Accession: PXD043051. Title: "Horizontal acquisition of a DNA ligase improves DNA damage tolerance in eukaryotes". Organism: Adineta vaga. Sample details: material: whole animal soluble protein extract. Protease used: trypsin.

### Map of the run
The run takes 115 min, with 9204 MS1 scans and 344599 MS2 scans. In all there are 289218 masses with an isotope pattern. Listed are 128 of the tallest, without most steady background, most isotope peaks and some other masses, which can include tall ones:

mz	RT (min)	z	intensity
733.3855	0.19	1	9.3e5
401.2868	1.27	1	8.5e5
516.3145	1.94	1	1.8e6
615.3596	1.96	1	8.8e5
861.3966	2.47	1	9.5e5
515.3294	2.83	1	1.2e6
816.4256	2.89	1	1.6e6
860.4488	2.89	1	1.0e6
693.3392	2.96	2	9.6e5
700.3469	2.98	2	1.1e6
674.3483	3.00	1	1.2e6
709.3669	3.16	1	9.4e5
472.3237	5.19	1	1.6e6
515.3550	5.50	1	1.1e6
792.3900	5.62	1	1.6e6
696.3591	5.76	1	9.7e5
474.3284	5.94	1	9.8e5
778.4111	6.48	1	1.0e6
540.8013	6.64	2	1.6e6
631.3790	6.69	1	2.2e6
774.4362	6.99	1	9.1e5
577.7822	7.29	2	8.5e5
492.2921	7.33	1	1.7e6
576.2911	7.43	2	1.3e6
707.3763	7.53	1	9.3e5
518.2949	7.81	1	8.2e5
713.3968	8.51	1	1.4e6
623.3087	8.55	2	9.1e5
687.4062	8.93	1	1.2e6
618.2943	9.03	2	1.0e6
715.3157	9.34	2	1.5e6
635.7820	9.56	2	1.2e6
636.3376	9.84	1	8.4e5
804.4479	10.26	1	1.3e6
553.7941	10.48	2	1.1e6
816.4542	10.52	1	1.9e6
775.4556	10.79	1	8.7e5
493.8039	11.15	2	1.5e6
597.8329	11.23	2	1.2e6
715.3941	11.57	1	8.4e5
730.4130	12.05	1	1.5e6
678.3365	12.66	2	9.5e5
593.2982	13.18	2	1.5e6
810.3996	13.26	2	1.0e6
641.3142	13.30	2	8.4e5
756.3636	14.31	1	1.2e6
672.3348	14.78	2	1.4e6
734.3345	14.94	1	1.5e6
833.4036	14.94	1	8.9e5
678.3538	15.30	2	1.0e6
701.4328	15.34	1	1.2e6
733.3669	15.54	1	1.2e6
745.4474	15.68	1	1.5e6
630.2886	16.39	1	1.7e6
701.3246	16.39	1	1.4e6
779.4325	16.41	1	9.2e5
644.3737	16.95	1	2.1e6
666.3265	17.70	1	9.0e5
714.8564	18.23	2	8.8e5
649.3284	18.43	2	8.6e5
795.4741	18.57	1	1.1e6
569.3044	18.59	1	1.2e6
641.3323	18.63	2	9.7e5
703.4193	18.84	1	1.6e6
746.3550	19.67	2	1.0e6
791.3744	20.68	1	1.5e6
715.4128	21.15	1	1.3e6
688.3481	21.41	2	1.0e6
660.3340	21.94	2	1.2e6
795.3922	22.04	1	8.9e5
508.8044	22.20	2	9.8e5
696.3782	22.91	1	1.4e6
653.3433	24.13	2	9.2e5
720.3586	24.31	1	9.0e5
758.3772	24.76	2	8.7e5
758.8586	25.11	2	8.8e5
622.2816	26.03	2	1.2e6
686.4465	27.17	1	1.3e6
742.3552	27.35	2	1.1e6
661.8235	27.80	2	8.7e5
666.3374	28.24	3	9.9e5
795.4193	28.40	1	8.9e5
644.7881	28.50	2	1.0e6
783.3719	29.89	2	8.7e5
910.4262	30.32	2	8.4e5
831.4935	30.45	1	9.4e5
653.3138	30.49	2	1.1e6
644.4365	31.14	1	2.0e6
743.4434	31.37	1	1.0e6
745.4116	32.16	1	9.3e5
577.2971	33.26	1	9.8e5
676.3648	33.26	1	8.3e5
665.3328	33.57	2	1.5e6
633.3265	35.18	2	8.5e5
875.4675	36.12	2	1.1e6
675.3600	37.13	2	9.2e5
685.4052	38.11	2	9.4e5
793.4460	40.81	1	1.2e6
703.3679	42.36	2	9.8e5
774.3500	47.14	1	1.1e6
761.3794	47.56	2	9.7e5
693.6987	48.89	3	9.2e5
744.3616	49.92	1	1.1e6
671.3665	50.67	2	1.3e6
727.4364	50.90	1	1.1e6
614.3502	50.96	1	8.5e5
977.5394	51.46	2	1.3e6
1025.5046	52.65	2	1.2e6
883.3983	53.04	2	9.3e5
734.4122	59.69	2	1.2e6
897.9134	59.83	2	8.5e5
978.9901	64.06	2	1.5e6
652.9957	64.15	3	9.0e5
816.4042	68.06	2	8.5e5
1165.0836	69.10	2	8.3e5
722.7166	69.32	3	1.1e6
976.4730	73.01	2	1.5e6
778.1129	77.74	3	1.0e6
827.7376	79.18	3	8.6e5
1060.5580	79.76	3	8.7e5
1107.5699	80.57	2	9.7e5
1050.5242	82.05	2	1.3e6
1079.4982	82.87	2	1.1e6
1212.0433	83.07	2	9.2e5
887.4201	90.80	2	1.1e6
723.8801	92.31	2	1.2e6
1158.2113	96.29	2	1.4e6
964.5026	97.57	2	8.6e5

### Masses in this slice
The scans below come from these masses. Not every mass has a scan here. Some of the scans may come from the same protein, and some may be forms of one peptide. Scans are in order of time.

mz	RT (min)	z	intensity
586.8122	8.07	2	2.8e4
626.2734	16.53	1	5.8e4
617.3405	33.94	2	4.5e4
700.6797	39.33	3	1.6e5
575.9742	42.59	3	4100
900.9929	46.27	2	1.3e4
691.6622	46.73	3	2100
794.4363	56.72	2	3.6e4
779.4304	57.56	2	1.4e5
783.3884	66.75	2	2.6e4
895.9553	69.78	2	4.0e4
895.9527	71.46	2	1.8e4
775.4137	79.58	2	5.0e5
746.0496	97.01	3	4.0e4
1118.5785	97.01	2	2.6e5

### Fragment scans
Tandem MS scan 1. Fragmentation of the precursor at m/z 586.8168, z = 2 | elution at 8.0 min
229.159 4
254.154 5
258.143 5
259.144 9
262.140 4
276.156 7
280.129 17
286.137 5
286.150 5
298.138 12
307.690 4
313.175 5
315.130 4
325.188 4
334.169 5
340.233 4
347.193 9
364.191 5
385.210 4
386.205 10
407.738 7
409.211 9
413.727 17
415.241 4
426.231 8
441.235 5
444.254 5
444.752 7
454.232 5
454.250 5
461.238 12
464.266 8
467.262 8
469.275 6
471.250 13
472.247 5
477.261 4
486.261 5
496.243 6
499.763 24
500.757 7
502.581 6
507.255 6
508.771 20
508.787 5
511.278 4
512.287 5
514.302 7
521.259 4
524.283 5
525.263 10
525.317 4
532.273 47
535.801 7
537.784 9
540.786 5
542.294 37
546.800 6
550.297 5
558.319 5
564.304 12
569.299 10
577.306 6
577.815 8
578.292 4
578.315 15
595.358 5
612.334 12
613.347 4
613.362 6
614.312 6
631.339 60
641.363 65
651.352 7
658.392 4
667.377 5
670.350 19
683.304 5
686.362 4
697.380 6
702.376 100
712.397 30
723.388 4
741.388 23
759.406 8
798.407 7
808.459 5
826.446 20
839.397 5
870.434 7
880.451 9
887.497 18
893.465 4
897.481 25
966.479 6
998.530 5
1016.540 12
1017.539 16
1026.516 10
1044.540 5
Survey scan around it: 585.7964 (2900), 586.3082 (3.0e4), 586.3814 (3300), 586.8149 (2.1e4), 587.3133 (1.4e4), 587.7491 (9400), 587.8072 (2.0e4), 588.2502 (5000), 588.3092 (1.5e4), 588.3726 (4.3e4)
Suggested sequence: GVEK[+57.0215]AVANAEK [90%]
Protein: a variant or close relative of Enolase (OKA104_LOCUS20160, A0A813ZLY1, Adineta steineri)
Fragment ions:
702.376 → y7
641.363 → b6
631.339 → y6
532.273 → y5
542.294 → b5
712.397 → b7
897.481 → b9
499.763 → y9-H2O++
826.446 → b8
508.771 → y9++
887.497 → y8
413.727 → b8++
578.315 → precursor-NH3++
471.250 → b4
1016.540 → y9
461.238 → y4
525.263 → b5-NH3
1026.516 → b10
386.205 → internal-EK[+57.0215]A
880.451 → b9-NH3
347.193 → y3
577.815 → precursor-H2O++
514.302 → a5
276.156 → y2
614.312 → y6-NH3
454.232 → b4-NH3
998.530 → y9-H2O
286.137 → b3
444.254 → y8++
524.283 → b5-H2O
258.143 → a3
315.130 → internal-NAE

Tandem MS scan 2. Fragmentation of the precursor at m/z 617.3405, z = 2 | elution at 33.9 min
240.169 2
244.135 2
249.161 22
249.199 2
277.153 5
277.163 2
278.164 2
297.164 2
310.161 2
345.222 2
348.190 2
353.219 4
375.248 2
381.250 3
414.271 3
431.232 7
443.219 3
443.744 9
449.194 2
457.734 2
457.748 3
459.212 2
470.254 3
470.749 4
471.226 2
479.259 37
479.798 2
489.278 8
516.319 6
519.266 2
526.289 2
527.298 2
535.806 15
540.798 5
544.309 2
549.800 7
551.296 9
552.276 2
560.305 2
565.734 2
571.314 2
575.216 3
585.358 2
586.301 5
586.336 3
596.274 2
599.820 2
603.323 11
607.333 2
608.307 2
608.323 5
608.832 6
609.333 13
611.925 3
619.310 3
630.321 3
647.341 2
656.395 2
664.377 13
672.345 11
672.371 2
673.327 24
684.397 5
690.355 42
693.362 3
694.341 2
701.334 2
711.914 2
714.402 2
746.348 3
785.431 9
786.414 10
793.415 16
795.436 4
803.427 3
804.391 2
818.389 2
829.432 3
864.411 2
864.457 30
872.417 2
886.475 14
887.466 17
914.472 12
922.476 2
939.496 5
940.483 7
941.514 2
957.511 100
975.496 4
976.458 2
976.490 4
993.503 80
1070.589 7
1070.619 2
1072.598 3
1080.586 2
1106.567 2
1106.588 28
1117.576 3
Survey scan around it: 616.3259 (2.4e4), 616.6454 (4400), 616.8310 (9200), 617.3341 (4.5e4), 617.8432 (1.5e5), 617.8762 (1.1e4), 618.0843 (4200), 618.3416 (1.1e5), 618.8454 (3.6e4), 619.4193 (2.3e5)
Suggested sequence: YIAT[-18.0106]LSNSNIR [90%]
Protein: a variant or close relative of Enolase (OKA104_LOCUS20160, A0A813ZLY1, Adineta steineri)
Fragment ions:
957.511 → y9
690.355 → y6
479.259 → y9++
673.327 → y6-NH3
249.161 → a2
535.806 → y10++
886.475 → y8
672.345 → y6-H2O
603.323 → y5
786.414 → y7-NH3
443.744 → y8++
785.431 → y7-H2O
489.278 → y4
940.483 → y9-NH3
1070.589 → y10
431.232 → b4
608.832 → precursor-NH3++
516.319 → a5
277.153 → b2
586.301 → y5-NH3
939.496 → y9-H2O
608.323 → precursor-H2O++
470.749 → y9-NH3++
803.427 → y7
470.254 → y9-H2O++
381.250 → internal-IAT[-18.0106]L
348.190 → b3
544.309 → b5
527.298 → y10-NH3++

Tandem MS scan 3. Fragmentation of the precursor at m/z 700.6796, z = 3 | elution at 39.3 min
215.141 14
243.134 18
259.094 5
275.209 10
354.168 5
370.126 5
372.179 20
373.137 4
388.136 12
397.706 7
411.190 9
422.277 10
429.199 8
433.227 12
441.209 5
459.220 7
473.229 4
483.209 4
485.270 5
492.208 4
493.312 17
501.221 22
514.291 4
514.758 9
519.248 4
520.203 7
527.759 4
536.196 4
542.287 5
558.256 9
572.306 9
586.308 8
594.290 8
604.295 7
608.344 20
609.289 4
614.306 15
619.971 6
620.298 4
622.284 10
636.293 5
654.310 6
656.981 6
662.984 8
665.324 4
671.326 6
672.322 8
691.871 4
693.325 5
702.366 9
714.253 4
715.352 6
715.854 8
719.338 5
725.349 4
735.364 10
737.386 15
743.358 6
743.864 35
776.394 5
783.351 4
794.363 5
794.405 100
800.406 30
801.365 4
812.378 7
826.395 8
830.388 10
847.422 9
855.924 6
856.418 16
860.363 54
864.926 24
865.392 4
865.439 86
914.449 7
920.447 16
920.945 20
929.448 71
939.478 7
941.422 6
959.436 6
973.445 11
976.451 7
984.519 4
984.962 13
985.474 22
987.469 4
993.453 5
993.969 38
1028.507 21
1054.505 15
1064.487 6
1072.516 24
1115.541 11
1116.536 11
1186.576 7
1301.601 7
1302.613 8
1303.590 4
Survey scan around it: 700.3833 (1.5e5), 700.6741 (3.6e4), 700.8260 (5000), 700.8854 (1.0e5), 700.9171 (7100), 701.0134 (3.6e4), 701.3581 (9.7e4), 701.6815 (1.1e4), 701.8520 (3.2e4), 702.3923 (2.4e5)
Suggested sequence: not identified

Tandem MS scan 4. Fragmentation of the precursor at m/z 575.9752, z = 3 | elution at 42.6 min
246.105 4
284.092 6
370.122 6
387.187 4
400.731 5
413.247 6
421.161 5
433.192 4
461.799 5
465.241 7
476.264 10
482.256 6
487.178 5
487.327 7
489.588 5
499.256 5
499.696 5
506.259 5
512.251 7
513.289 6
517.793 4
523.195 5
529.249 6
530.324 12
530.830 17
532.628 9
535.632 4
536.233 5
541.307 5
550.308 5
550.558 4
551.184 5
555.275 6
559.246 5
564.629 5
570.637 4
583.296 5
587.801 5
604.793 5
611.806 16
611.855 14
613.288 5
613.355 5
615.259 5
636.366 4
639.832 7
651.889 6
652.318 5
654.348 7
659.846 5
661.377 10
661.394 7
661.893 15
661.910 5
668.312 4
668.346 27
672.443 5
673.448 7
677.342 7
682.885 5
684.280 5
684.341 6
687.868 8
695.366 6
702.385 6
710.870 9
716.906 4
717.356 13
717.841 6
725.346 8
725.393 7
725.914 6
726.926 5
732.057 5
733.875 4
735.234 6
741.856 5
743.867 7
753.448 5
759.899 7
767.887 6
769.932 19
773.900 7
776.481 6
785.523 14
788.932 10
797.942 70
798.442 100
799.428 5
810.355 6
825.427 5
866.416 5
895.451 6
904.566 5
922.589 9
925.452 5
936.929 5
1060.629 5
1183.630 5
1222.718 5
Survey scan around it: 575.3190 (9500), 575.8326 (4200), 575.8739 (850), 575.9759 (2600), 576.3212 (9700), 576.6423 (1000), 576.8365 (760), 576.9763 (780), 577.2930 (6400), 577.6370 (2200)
Suggested sequence: MGSEVYHHLK[+57.0215]NLIK [90%]
Protein: a variant or close relative of Enolase (OKA104_LOCUS20160, A0A813ZLY1, Adineta steineri)
Fragment ions:
798.442 → y13++ isotope
797.942 → y13++
611.855 → y9++
785.523 → y6
530.324 → y8++
788.932 → y13-H2O++
922.589 → y7
725.346 → b12-NH3++
487.327 → y4
661.394 → y10++
725.914 → y11++
513.289 → y12+++
461.799 → y7++
550.308 → internal-HLK[+57.0215]N
1222.718 → y9
672.443 → y5
668.312 → b11-H2O++
716.906 → y11-H2O++
733.875 → b12++

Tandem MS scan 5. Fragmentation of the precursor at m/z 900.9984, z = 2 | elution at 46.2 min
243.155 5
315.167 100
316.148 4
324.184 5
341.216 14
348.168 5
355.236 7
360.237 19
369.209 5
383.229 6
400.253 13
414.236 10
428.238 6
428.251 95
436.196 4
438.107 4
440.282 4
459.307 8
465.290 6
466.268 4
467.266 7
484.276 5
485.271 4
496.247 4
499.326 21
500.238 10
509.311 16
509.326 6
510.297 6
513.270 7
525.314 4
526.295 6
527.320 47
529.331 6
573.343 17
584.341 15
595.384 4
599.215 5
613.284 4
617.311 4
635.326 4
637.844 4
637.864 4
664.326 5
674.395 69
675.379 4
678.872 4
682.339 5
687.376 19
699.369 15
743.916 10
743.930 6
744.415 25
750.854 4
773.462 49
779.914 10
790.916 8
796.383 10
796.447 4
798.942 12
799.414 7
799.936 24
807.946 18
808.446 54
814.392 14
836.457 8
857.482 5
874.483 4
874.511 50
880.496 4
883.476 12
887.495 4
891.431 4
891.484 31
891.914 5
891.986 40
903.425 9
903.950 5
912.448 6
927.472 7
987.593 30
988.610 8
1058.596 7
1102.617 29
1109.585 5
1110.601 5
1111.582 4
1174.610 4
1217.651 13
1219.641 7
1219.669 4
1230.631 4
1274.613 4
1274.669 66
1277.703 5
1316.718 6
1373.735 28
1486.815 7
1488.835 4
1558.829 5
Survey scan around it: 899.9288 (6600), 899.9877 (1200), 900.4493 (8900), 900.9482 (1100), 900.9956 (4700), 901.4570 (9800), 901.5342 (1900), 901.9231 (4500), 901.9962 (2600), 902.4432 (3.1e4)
Suggested sequence: SVQLVGDDLTVTNVK[+57.0215]R [75%]; or anything else [25%]
Protein: a variant or close relative of Enolase (OKA104_LOCUS20160, A0A813ZLY1, Adineta steineri), if the peptide is right
Fragment ions:
315.167 → b3
428.251 → b4
674.395 → y5
1274.669 → y11
874.511 → y7
773.462 → y6
527.320 → b5
891.986 → precursor-H2O++
987.593 → y8
1102.617 → y9
1373.735 → y12
499.326 → a5
360.237 → y2
687.376 → y12++
807.946 → y14++
573.343 → y4
509.311 → b5-H2O
584.341 → b6
699.369 → b7
814.392 → b8
1217.651 → y10
400.253 → a4
798.942 → y14-H2O++
414.236 → internal-VTNV
796.383 → b8-H2O
743.916 → y13++
459.307 → y3
1486.815 → y13
927.472 → b9
510.297 → b5-NH3
682.339 → b7-NH3
1109.585 → b11-H2O
857.482 → y15++
637.844 → y11++

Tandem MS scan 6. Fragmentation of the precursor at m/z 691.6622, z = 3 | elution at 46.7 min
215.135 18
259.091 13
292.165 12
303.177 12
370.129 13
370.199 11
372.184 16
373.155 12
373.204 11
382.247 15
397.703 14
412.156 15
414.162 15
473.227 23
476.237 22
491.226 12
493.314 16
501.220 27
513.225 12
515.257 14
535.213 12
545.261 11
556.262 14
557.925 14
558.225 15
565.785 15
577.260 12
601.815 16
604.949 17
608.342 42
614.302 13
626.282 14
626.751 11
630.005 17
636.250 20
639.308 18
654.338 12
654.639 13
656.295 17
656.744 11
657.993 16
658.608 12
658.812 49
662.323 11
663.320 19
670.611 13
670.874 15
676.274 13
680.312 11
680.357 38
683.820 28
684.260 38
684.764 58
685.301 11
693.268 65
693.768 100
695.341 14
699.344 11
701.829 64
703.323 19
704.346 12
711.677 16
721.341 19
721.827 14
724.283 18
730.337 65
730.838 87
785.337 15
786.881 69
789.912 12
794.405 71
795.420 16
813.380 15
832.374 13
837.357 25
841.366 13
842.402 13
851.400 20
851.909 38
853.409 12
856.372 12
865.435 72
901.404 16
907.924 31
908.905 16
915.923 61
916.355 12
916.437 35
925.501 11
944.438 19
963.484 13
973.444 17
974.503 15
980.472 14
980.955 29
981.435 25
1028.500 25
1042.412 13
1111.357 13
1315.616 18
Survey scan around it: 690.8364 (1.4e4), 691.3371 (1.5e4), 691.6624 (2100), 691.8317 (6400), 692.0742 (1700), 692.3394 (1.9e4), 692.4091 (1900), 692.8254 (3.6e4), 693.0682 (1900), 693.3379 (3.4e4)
Suggested sequence: IEEELGSN[+0.9840]ATYAGEDAFKK [95%]
Protein: a variant or close relative of Enolase (OKA104_LOCUS20160, A0A813ZLY1, Adineta steineri)
Fragment ions:
730.838 → y14++ isotope
865.435 → y8
794.405 → y7
786.881 → y15++
730.337 → y14++
701.829 → y13++
915.923 → y17++
608.342 → y5
851.909 → y16++ isotope
501.220 → b4
1028.500 → y9
473.227 → a4
851.400 → y16++
721.341 → y14-H2O++
1315.616 → y12
215.135 → a2
493.314 → y4
721.827 → y14-NH3++
397.703 → y7++
614.302 → b5
842.402 → y16-H2O++

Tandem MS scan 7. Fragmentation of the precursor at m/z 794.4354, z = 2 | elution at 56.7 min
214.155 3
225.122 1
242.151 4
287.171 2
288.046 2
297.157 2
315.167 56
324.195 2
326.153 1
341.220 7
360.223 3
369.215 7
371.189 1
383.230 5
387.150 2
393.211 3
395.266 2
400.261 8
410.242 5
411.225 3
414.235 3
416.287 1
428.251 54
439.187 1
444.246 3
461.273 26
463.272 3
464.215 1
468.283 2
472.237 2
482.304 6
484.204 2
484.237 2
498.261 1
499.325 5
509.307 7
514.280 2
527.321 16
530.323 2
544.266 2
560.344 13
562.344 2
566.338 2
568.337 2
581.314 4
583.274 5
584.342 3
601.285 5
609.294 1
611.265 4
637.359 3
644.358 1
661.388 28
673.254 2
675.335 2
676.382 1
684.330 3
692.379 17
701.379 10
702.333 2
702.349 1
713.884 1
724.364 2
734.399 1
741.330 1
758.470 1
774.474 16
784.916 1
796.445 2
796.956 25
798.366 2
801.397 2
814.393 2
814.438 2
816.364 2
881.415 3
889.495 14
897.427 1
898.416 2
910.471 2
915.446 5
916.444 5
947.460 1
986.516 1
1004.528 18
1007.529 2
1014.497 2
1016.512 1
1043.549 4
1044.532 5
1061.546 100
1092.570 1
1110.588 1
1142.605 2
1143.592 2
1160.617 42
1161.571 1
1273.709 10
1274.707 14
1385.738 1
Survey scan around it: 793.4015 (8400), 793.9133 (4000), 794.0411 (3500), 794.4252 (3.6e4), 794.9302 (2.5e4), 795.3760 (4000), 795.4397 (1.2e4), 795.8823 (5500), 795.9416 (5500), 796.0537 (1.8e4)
Suggested sequence: SVQLVGDDLTVTNVK [99%]
Protein: a variant or close relative of Enolase (OKA104_LOCUS20160, A0A813ZLY1, Adineta steineri)
Fragment ions:
1061.546 → y10
315.167 → b3
428.251 → b4
1160.617 → y11
661.388 → y6
461.273 → y4
1004.528 → y9
692.379 → y13-H2O++
527.321 → b5
774.474 → y7
889.495 → y8
1274.707 → y12 isotope
560.344 → y5
701.379 → y13++
1273.709 → y12
341.220 → internal-VQL
509.307 → b5-H2O
410.242 → b4-H2O
499.325 → a5
1044.532 → y10-NH3
242.151 → internal-QL
1043.549 → y10-H2O
214.155 → internal-QL-CO
637.359 → y12++
444.246 → y4-NH3
360.223 → y3
584.342 → b6
414.235 → internal-VTNV
411.225 → b4-NH3
297.157 → b3-H2O
1143.592 → y11-NH3
1142.605 → y11-H2O
566.338 → b6-H2O
814.393 → b8
387.150 → internal-VGDD
287.171 → a3
644.358 → y6-NH3
986.516 → y9-H2O

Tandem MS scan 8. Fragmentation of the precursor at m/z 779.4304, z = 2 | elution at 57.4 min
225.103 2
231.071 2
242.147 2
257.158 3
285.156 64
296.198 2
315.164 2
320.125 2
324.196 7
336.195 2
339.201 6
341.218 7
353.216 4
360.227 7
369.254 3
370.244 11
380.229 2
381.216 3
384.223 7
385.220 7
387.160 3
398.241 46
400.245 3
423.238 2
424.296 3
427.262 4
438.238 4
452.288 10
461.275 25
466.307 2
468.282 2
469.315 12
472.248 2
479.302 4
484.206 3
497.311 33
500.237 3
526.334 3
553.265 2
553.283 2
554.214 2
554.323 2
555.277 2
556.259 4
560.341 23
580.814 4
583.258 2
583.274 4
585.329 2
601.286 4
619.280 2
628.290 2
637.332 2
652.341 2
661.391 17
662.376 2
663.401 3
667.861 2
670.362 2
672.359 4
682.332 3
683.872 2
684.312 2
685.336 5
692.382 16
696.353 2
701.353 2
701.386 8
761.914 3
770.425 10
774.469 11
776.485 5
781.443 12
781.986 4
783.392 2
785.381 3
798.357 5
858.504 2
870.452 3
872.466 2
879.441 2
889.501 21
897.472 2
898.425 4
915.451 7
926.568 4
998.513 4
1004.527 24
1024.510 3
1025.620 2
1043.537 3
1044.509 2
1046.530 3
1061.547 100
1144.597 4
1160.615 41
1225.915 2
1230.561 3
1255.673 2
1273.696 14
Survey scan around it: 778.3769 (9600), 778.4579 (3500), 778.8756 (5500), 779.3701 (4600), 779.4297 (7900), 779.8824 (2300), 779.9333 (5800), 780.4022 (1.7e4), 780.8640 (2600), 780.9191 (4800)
Suggested sequence: GVQLVGDDLTVTNVK [99%]
Protein: a variant or close relative of Enolase (OKA104_LOCUS20160, A0A813ZLY1, Adineta steineri)
Fragment ions:
1061.547 → y10
285.156 → b3
398.241 → b4
1160.615 → y11
497.311 → b5
461.275 → y4
1004.527 → y9
560.341 → y5
889.501 → y8
661.391 → y6
692.382 → y13-H2O++
1273.696 → y12
469.315 → a5
370.244 → a4
774.469 → y7
770.425 → precursor-H2O++
701.386 → y13++
341.218 → internal-VQL
360.227 → y3
580.814 → y11++
479.302 → b5-H2O
998.513 → b10
1043.537 → y10-H2O
526.334 → a6
257.158 → a3
381.216 → b4-NH3
897.472 → b9
380.229 → b4-H2O
1044.509 → y10-NH3
315.164 → internal-VTN
872.466 → y8-NH3
554.323 → b6
1255.673 → y12-H2O
652.341 → b7-NH3
879.441 → b9-H2O

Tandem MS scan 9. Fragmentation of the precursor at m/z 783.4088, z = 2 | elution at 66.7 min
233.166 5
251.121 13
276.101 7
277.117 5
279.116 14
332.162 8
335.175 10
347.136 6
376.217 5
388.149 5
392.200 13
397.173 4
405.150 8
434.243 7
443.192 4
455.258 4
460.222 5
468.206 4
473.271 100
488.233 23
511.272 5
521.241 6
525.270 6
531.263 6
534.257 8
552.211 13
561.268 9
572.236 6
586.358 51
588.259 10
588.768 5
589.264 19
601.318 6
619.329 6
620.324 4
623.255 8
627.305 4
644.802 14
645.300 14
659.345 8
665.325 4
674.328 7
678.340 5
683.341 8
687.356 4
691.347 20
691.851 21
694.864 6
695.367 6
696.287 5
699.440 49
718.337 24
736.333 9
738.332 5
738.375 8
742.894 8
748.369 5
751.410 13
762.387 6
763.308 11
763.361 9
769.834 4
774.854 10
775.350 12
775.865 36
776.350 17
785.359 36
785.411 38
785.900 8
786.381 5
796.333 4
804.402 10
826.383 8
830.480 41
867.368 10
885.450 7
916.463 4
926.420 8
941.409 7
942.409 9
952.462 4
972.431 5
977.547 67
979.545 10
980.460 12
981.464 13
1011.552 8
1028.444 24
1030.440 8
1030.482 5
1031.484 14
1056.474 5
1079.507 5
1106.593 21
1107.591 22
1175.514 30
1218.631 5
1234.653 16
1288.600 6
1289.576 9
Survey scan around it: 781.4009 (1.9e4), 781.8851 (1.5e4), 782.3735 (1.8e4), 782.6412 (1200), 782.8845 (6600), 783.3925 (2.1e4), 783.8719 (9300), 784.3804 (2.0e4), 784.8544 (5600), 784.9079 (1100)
Suggested sequence: LAM[+15.9949]QEFMLLPTGAK [99%]
Protein: a variant or close relative of Enolase (OKA104_LOCUS20160, A0A813ZLY1, Adineta steineri)
Fragment ions:
473.271 → y5
977.547 → y9
586.358 → y6
699.440 → y7
830.480 → y8
1107.591 → y10 isotope
691.851 → y12++ isotope
1106.593 → y10
691.347 → y12++
589.264 → b5
1234.653 → y11
552.211 → internal-M[+15.9949]QEF
392.200 → internal-FML
981.464 → b8 isotope
751.410 → precursor-CH4SO++
980.460 → b8
867.368 → b7
736.333 → b6
561.268 → a5
332.162 → b3
659.345 → y12-CH4SO++
521.241 → internal-EFML
525.270 → b5-CH4SO
347.136 → internal-AM[+15.9949]Q
572.236 → b5-NH3
376.217 → y4
460.222 → b4
952.462 → a8
455.258 → y5-H2O
916.463 → b8-CH4SO
443.192 → b4-NH3

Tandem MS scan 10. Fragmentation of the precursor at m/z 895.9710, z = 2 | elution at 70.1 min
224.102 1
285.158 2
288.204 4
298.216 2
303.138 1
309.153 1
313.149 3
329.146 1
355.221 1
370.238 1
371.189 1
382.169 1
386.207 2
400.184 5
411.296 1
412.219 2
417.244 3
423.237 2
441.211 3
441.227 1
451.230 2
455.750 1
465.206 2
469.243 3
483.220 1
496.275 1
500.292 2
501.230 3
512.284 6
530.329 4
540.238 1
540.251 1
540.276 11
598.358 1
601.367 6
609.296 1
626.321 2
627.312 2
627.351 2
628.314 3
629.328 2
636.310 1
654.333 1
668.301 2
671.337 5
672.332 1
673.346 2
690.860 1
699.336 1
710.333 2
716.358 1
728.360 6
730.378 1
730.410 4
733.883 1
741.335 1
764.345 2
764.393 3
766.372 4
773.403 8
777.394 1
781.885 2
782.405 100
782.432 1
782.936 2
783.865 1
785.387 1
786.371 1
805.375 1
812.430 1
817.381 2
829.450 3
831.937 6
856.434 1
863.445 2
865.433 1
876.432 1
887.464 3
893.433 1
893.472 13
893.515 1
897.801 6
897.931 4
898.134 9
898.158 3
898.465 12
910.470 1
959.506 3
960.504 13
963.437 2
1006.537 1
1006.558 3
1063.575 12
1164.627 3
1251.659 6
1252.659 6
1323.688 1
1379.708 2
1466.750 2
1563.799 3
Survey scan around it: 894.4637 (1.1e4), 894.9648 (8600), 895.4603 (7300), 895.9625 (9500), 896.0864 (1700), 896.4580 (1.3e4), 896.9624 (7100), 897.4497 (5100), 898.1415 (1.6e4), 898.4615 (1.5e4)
Suggested sequence: AGVPSGASTGIYEALELR [99%]
Protein: a variant or close relative of Enolase (OKA104_LOCUS20160, A0A813ZLY1, Adineta steineri)
Fragment ions:
782.405 → y15++
893.472 → y7
898.465 → b11
1063.575 → y9
540.276 → b7
773.403 → y15-H2O++
1252.659 → y11 isotope
831.937 → y16++
1251.659 → y11
512.284 → a7
728.360 → b9
601.367 → y5
400.184 → internal-PSGAS
730.410 → y6
530.329 → y4
288.204 → y2
1164.627 → y10
417.244 → y3
1563.799 → y15
1006.558 → y8
501.230 → internal-PSGAST
313.149 → internal-PSGA
887.464 → precursor-NH3++
469.243 → b6
627.312 → b8
412.219 → b5
1379.708 → y13
1466.750 → y14
451.230 → b6-H2O
609.296 → b8-H2O
785.387 → b10
733.883 → y14++

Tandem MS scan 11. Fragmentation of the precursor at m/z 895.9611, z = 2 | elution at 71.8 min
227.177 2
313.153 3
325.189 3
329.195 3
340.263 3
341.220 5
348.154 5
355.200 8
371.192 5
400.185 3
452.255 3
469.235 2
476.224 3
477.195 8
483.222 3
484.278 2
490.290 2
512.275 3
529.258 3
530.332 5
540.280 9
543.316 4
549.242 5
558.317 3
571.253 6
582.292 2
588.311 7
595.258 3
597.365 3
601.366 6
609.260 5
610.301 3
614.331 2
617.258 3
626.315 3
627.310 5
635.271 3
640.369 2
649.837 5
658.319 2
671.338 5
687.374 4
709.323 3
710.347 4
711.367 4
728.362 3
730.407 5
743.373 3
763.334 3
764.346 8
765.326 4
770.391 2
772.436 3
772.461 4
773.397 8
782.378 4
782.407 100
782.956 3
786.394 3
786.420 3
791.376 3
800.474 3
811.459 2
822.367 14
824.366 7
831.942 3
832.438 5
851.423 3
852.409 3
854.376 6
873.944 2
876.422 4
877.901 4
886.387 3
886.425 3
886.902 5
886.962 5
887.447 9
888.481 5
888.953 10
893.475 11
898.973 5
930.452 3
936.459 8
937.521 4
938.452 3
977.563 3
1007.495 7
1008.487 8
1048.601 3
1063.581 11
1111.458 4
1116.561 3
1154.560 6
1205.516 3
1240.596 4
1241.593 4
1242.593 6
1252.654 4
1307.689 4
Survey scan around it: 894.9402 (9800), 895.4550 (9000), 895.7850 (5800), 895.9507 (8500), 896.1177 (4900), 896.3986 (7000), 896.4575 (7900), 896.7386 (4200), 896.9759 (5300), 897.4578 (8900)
Same precursor as scan 10, but 2 min later. The peaks in common include scan 10's b9, y4, y5, y6, y7, y9, y15++ and y16++.
Suggested sequence: AGVPSGASTGIYEALELR [90%]
Protein: a variant or close relative of Enolase (OKA104_LOCUS20160, A0A813ZLY1, Adineta steineri)
Fragment ions:
782.407 → y15++
1063.581 → y9
893.475 → y7
540.280 → b7
887.447 → precursor-NH3++
773.397 → y15-H2O++
601.366 → y5
730.407 → y6
832.438 → y16++ isotope
627.310 → b8
530.332 → y4
886.962 → precursor-H2O++
710.347 → b9-H2O
831.942 → y16++
325.189 → b4
728.362 → b9
313.153 → internal-PSGA
400.185 → internal-PSGAS
Probable second peptide in the scan: AFEEASFALNVDEMSK [z=2] - b3 348.154, y5 609.260, b6 635.271, y7 822.367, y11 1240.596

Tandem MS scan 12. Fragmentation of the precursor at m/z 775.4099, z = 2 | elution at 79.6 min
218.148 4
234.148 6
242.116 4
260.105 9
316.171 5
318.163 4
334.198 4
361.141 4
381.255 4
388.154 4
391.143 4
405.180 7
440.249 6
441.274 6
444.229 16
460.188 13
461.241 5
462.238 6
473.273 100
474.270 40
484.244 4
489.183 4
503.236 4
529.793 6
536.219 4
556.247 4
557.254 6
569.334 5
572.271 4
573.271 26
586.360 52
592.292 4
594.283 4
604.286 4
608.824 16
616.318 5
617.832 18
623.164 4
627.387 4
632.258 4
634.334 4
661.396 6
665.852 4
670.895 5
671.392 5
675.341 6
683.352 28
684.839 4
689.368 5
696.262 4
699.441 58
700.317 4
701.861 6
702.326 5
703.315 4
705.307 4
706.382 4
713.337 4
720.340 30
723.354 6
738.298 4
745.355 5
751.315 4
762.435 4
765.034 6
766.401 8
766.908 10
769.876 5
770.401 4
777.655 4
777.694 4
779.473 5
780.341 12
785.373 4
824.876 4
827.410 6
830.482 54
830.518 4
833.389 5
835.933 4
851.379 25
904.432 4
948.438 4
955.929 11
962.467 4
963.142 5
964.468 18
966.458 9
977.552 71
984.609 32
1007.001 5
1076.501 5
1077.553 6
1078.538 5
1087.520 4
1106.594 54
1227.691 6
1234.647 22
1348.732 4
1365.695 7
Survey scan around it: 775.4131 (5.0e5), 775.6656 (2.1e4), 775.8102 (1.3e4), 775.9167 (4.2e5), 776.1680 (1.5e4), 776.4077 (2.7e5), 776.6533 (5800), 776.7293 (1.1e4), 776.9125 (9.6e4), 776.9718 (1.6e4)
Against scan 9, this peptide measures about 16.00 Da lighter. Recurring here: scan 9's y5, y6, y7, y8, y9, y10 and y11. Moved by the same mass: scan 9's b3 to 316.171, b4 to 444.229, b5 to 573.271, b6 to 720.340, b7 to 851.379.
Suggested sequence: LAMQEFMLLPTGAK [99%]
Protein: a variant or close relative of Enolase (OKA104_LOCUS20160, A0A813ZLY1, Adineta steineri)
Fragment ions:
473.273 → y5
977.552 → y9
699.441 → y7
830.482 → y8
1106.594 → y10
586.360 → y6
720.340 → b6
683.352 → y12++
573.271 → b5
851.379 → b7
1234.647 → y11
964.468 → b8
617.832 → y11++
444.229 → b4
608.824 → y11-H2O++
460.188 → internal-AMQE
766.908 → precursor-H2O++ isotope
260.105 → internal-MQ
766.401 → precursor-H2O++
1365.695 → y12
405.180 → internal-QEF
1077.553 → b9
569.334 → y6-NH3
316.171 → b3
702.326 → b6-H2O
703.315 → b6-NH3
536.219 → internal-MQEF
218.148 → y2
556.247 → b5-NH3

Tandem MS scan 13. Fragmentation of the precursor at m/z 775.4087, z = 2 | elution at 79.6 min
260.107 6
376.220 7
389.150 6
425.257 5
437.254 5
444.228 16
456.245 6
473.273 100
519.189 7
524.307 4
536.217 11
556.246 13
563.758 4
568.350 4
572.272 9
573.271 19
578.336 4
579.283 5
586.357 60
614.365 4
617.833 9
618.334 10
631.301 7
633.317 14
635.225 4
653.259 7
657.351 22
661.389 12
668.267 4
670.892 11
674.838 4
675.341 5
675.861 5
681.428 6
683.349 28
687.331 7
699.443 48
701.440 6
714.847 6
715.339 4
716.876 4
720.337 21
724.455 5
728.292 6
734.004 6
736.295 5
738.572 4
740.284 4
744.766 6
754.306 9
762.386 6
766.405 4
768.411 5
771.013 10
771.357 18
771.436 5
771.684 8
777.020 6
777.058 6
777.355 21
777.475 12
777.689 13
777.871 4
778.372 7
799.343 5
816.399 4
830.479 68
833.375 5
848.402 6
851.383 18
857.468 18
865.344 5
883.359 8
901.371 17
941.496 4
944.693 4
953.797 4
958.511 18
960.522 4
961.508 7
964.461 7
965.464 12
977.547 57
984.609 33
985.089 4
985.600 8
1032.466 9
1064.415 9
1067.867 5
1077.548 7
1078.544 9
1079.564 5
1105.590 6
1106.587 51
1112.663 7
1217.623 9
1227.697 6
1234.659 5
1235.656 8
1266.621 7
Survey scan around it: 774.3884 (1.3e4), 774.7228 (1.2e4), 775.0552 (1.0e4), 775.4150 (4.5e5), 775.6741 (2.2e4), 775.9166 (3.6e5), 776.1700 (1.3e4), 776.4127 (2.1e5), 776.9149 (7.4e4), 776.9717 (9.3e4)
The same precursor as scan 12 and at about the same time. The peaks in common include that scan's y6, y7, y8, y9, y10, y11, y11++ and y12++.
Suggested sequence: LAMQEFMLLPTGAK [99%]
Protein: a variant or close relative of Enolase (OKA104_LOCUS20160, A0A813ZLY1, Adineta steineri)
Fragment ions:
473.273 → y5
830.479 → y8
586.357 → y6
977.547 → y9
1106.587 → y10
699.443 → y7
683.349 → y12++
720.337 → b6
573.271 → b5
851.383 → b7
444.228 → b4
556.246 → b5-NH3
536.217 → internal-MQEF
618.334 → y11++ isotope
1078.544 → b9 isotope
617.833 → y11++
1217.623 → y11-NH3
1077.548 → b9
376.220 → y4
964.461 → b8
681.428 → y7-H2O
260.107 → internal-MQ
456.245 → y5-NH3
389.150 → internal-MQE
675.341 → y12-NH3++ isotope
833.375 → b7-H2O
1234.659 → y11
960.522 → y9-NH3
568.350 → y6-H2O
766.405 → precursor-H2O++
674.838 → y12-NH3++

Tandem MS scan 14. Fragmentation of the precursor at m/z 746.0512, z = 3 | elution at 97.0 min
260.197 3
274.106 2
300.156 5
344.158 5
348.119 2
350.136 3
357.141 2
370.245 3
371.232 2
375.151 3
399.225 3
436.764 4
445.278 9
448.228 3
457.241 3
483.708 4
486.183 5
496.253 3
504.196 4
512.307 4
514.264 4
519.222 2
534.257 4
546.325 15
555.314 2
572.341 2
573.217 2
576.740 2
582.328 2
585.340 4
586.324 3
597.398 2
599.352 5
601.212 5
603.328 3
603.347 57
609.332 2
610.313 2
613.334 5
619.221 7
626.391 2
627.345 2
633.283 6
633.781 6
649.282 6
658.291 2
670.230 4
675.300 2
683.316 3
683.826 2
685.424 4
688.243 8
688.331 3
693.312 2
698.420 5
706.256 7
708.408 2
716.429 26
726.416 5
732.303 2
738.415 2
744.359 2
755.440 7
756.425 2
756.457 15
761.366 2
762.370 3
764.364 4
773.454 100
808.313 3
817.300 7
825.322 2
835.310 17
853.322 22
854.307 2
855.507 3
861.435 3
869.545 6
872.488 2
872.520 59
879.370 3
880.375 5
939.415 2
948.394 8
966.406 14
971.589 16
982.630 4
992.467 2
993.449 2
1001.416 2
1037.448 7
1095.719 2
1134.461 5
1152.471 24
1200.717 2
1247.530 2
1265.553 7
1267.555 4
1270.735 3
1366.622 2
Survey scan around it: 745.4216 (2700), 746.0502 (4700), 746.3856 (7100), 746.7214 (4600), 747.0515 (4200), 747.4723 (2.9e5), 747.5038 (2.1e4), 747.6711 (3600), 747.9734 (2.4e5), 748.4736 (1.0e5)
Suggested sequence: SGETEDSFIADLVVGLGTGQIK [99%]
Protein: a variant or close relative of Enolase (OKA104_LOCUS20160, A0A813ZLY1, Adineta steineri)
Fragment ions:
773.454 → y8
872.520 → y9
603.347 → y6
716.429 → y7
1152.471 → b11
853.322 → b8
835.310 → b8-H2O
971.589 → y10
546.325 → y5
966.406 → b9
445.278 → y4
948.394 → b9-H2O
688.243 → b7-H2O
619.221 → b6
706.256 → b7
755.440 → y8-H2O
1265.553 → b12
1037.448 → b10
601.212 → b6-H2O
486.183 → b5-H2O
1134.461 → b11-H2O
698.420 → y7-H2O
300.156 → internal-IAD
344.158 → internal-GTGQ
504.196 → b5
585.340 → y6-H2O
436.764 → y9++
1270.735 → y13
350.136 → internal-DSF
399.225 → internal-ADLV
375.151 → b4
370.245 → y3-H2O
260.197 → y2
586.324 → y6-NH3
274.106 → b3
357.141 → b4-H2O
756.425 → y8-NH3
371.232 → y3-NH3
825.322 → a8

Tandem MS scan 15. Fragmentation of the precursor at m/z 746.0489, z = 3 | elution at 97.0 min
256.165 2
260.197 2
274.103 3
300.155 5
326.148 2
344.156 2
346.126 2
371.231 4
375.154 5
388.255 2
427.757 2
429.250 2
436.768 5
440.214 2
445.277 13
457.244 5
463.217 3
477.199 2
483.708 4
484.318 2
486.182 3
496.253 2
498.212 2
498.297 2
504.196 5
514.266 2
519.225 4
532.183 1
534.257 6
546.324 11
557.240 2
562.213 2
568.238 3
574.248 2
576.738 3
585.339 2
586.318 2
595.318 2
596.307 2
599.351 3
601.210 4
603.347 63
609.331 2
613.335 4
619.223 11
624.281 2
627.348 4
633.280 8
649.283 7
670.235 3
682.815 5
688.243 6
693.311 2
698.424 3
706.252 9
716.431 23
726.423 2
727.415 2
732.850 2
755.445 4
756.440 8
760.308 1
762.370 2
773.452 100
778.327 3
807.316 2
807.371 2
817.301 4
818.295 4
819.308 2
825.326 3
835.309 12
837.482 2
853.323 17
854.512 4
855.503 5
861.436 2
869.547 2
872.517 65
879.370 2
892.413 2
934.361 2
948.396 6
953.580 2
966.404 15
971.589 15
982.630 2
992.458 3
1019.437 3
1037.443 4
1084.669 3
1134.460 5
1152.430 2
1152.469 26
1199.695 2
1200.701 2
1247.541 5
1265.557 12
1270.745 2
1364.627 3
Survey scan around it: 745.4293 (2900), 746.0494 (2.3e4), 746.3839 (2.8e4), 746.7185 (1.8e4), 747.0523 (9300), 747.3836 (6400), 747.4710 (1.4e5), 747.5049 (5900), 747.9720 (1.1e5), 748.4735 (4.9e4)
Same precursor as scan 14 and at about the same time. Shared peaks include scan 14's y5, y6, y7, y8, y9, y9++, y10 and y13.
Suggested sequence: SGETEDSFIADLVVGLGTGQIK [99%]
Protein: a variant or close relative of Enolase (OKA104_LOCUS20160, A0A813ZLY1, Adineta steineri)
Fragment ions:
773.452 → y8
872.517 → y9
603.347 → y6
1152.469 → b11
716.431 → y7
853.323 → b8
971.589 → y10
966.404 → b9
445.277 → y4
835.309 → b8-H2O
1265.557 → b12
619.223 → b6
546.324 → y5
706.252 → b7
688.243 → b7-H2O
948.396 → b9-H2O
436.768 → y9++
300.155 → internal-IAD
504.196 → b5
375.154 → b4
1247.541 → b12-H2O
1134.460 → b11-H2O
1037.443 → b10
601.210 → b6-H2O
371.231 → y3-NH3
755.445 → y8-H2O
854.512 → y9-H2O
1019.437 → b10-H2O
274.103 → b3
698.424 → y7-H2O
1364.627 → b13
1084.669 → y11
825.326 → a8
463.217 → internal-DSFI
486.182 → b5-H2O
585.339 → y6-H2O
1200.701 → y12 isotope
427.757 → y9-H2O++
388.255 → y3
260.197 → y2
346.126 → internal-TED
1270.745 → y13
1199.695 → y12
344.156 → internal-GTGQ
586.318 → y6-NH3
953.580 → y10-H2O
256.165 → internal-VVG

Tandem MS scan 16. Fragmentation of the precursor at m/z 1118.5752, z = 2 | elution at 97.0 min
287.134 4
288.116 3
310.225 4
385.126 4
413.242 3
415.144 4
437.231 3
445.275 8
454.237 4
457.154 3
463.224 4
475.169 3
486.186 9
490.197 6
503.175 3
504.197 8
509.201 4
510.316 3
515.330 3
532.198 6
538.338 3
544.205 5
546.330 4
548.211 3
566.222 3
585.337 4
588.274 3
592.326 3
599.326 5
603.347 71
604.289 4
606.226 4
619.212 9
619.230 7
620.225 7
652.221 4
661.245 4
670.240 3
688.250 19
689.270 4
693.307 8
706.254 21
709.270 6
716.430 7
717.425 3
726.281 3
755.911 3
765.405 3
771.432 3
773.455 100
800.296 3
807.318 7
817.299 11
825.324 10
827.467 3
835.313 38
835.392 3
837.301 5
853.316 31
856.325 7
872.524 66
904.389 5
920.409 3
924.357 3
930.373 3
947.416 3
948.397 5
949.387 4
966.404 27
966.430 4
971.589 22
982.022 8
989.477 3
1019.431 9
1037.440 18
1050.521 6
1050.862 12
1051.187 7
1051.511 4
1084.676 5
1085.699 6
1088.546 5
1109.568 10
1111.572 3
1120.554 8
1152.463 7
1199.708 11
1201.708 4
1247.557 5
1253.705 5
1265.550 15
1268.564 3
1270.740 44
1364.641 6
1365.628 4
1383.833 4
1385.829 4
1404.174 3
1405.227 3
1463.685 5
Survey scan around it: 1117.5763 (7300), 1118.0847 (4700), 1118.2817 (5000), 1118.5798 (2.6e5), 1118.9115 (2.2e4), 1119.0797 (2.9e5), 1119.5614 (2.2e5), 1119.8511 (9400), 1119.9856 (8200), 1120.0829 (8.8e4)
Same neutral mass as scan 14, in a different charge state and at about the same time. Recurring here: scan 14's y4, y5, y6, y7, y8, y9, y10 and y13.
Suggested sequence: SGETEDSFIADLVVGLGTGQIK [99%]
Protein: a variant or close relative of Enolase (OKA104_LOCUS20160, A0A813ZLY1, Adineta steineri)
Fragment ions:
773.455 → y8
603.347 → y6
872.524 → y9
1270.740 → y13
835.313 → b8-H2O
853.316 → b8
966.404 → b9
971.589 → y10
706.254 → b7
688.250 → b7-H2O
1037.440 → b10
1265.550 → b12
1199.708 → y12
1109.568 → precursor-H2O++
825.324 → a8
1019.431 → b10-H2O
619.212 → b6
486.186 → b5-H2O
982.022 → y19++
445.275 → y4
504.197 → b5
716.430 → y7
1152.463 → b11
1364.641 → b13
1084.676 → y11
1463.685 → b14
1253.705 → y13-NH3
948.397 → b9-H2O
1247.557 → b12-H2O
287.134 → internal-TGQ
1383.833 → y14
585.337 → y6-H2O
546.330 → y5
475.169 → internal-ETED
413.242 → internal-IADL

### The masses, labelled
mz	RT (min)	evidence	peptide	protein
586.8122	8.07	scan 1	GVEK[+57.0215]AVANAEK	a variant or close relative of Enolase (A0A813ZLY1)
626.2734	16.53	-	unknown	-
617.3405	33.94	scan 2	YIAT[-18.0106]LSNSNIR	a variant or close relative of Enolase (A0A813ZLY1)
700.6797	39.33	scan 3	unknown	-
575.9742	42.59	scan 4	MGSEVYHHLK[+57.0215]NLIK	a variant or close relative of Enolase (A0A813ZLY1)
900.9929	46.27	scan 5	SVQLVGDDLTVTNVK[+57.0215]R (uncertain)	a variant or close relative of Enolase (A0A813ZLY1), if the peptide is right
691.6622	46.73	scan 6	IEEELGSN[+0.9840]ATYAGEDAFKK	a variant or close relative of Enolase (A0A813ZLY1)
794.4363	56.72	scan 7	SVQLVGDDLTVTNVK	a variant or close relative of Enolase (A0A813ZLY1)
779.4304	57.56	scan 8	GVQLVGDDLTVTNVK	a variant or close relative of Enolase (A0A813ZLY1)
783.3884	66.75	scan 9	LAM[+15.9949]QEFMLLPTGAK	a variant or close relative of Enolase (A0A813ZLY1)
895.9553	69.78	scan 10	AGVPSGASTGIYEALELR	a variant or close relative of Enolase (A0A813ZLY1)
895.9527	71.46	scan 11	AGVPSGASTGIYEALELR	a variant or close relative of Enolase (A0A813ZLY1)
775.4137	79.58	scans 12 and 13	LAMQEFMLLPTGAK	a variant or close relative of Enolase (A0A813ZLY1)
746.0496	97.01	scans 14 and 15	SGETEDSFIADLVVGLGTGQIK	a variant or close relative of Enolase (A0A813ZLY1)
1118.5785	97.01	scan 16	SGETEDSFIADLVVGLGTGQIK	a variant or close relative of Enolase (A0A813ZLY1)

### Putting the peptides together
- Scans 1, 2, 4, 6, 7, 8, 9, 10, 11, 12, 13, 14, 15 and 16: 9 peptides of Enolase (OKA104_LOCUS20160, A0A813ZLY1, Adineta steineri) or of its close relatives. Scan 5 may belong here too.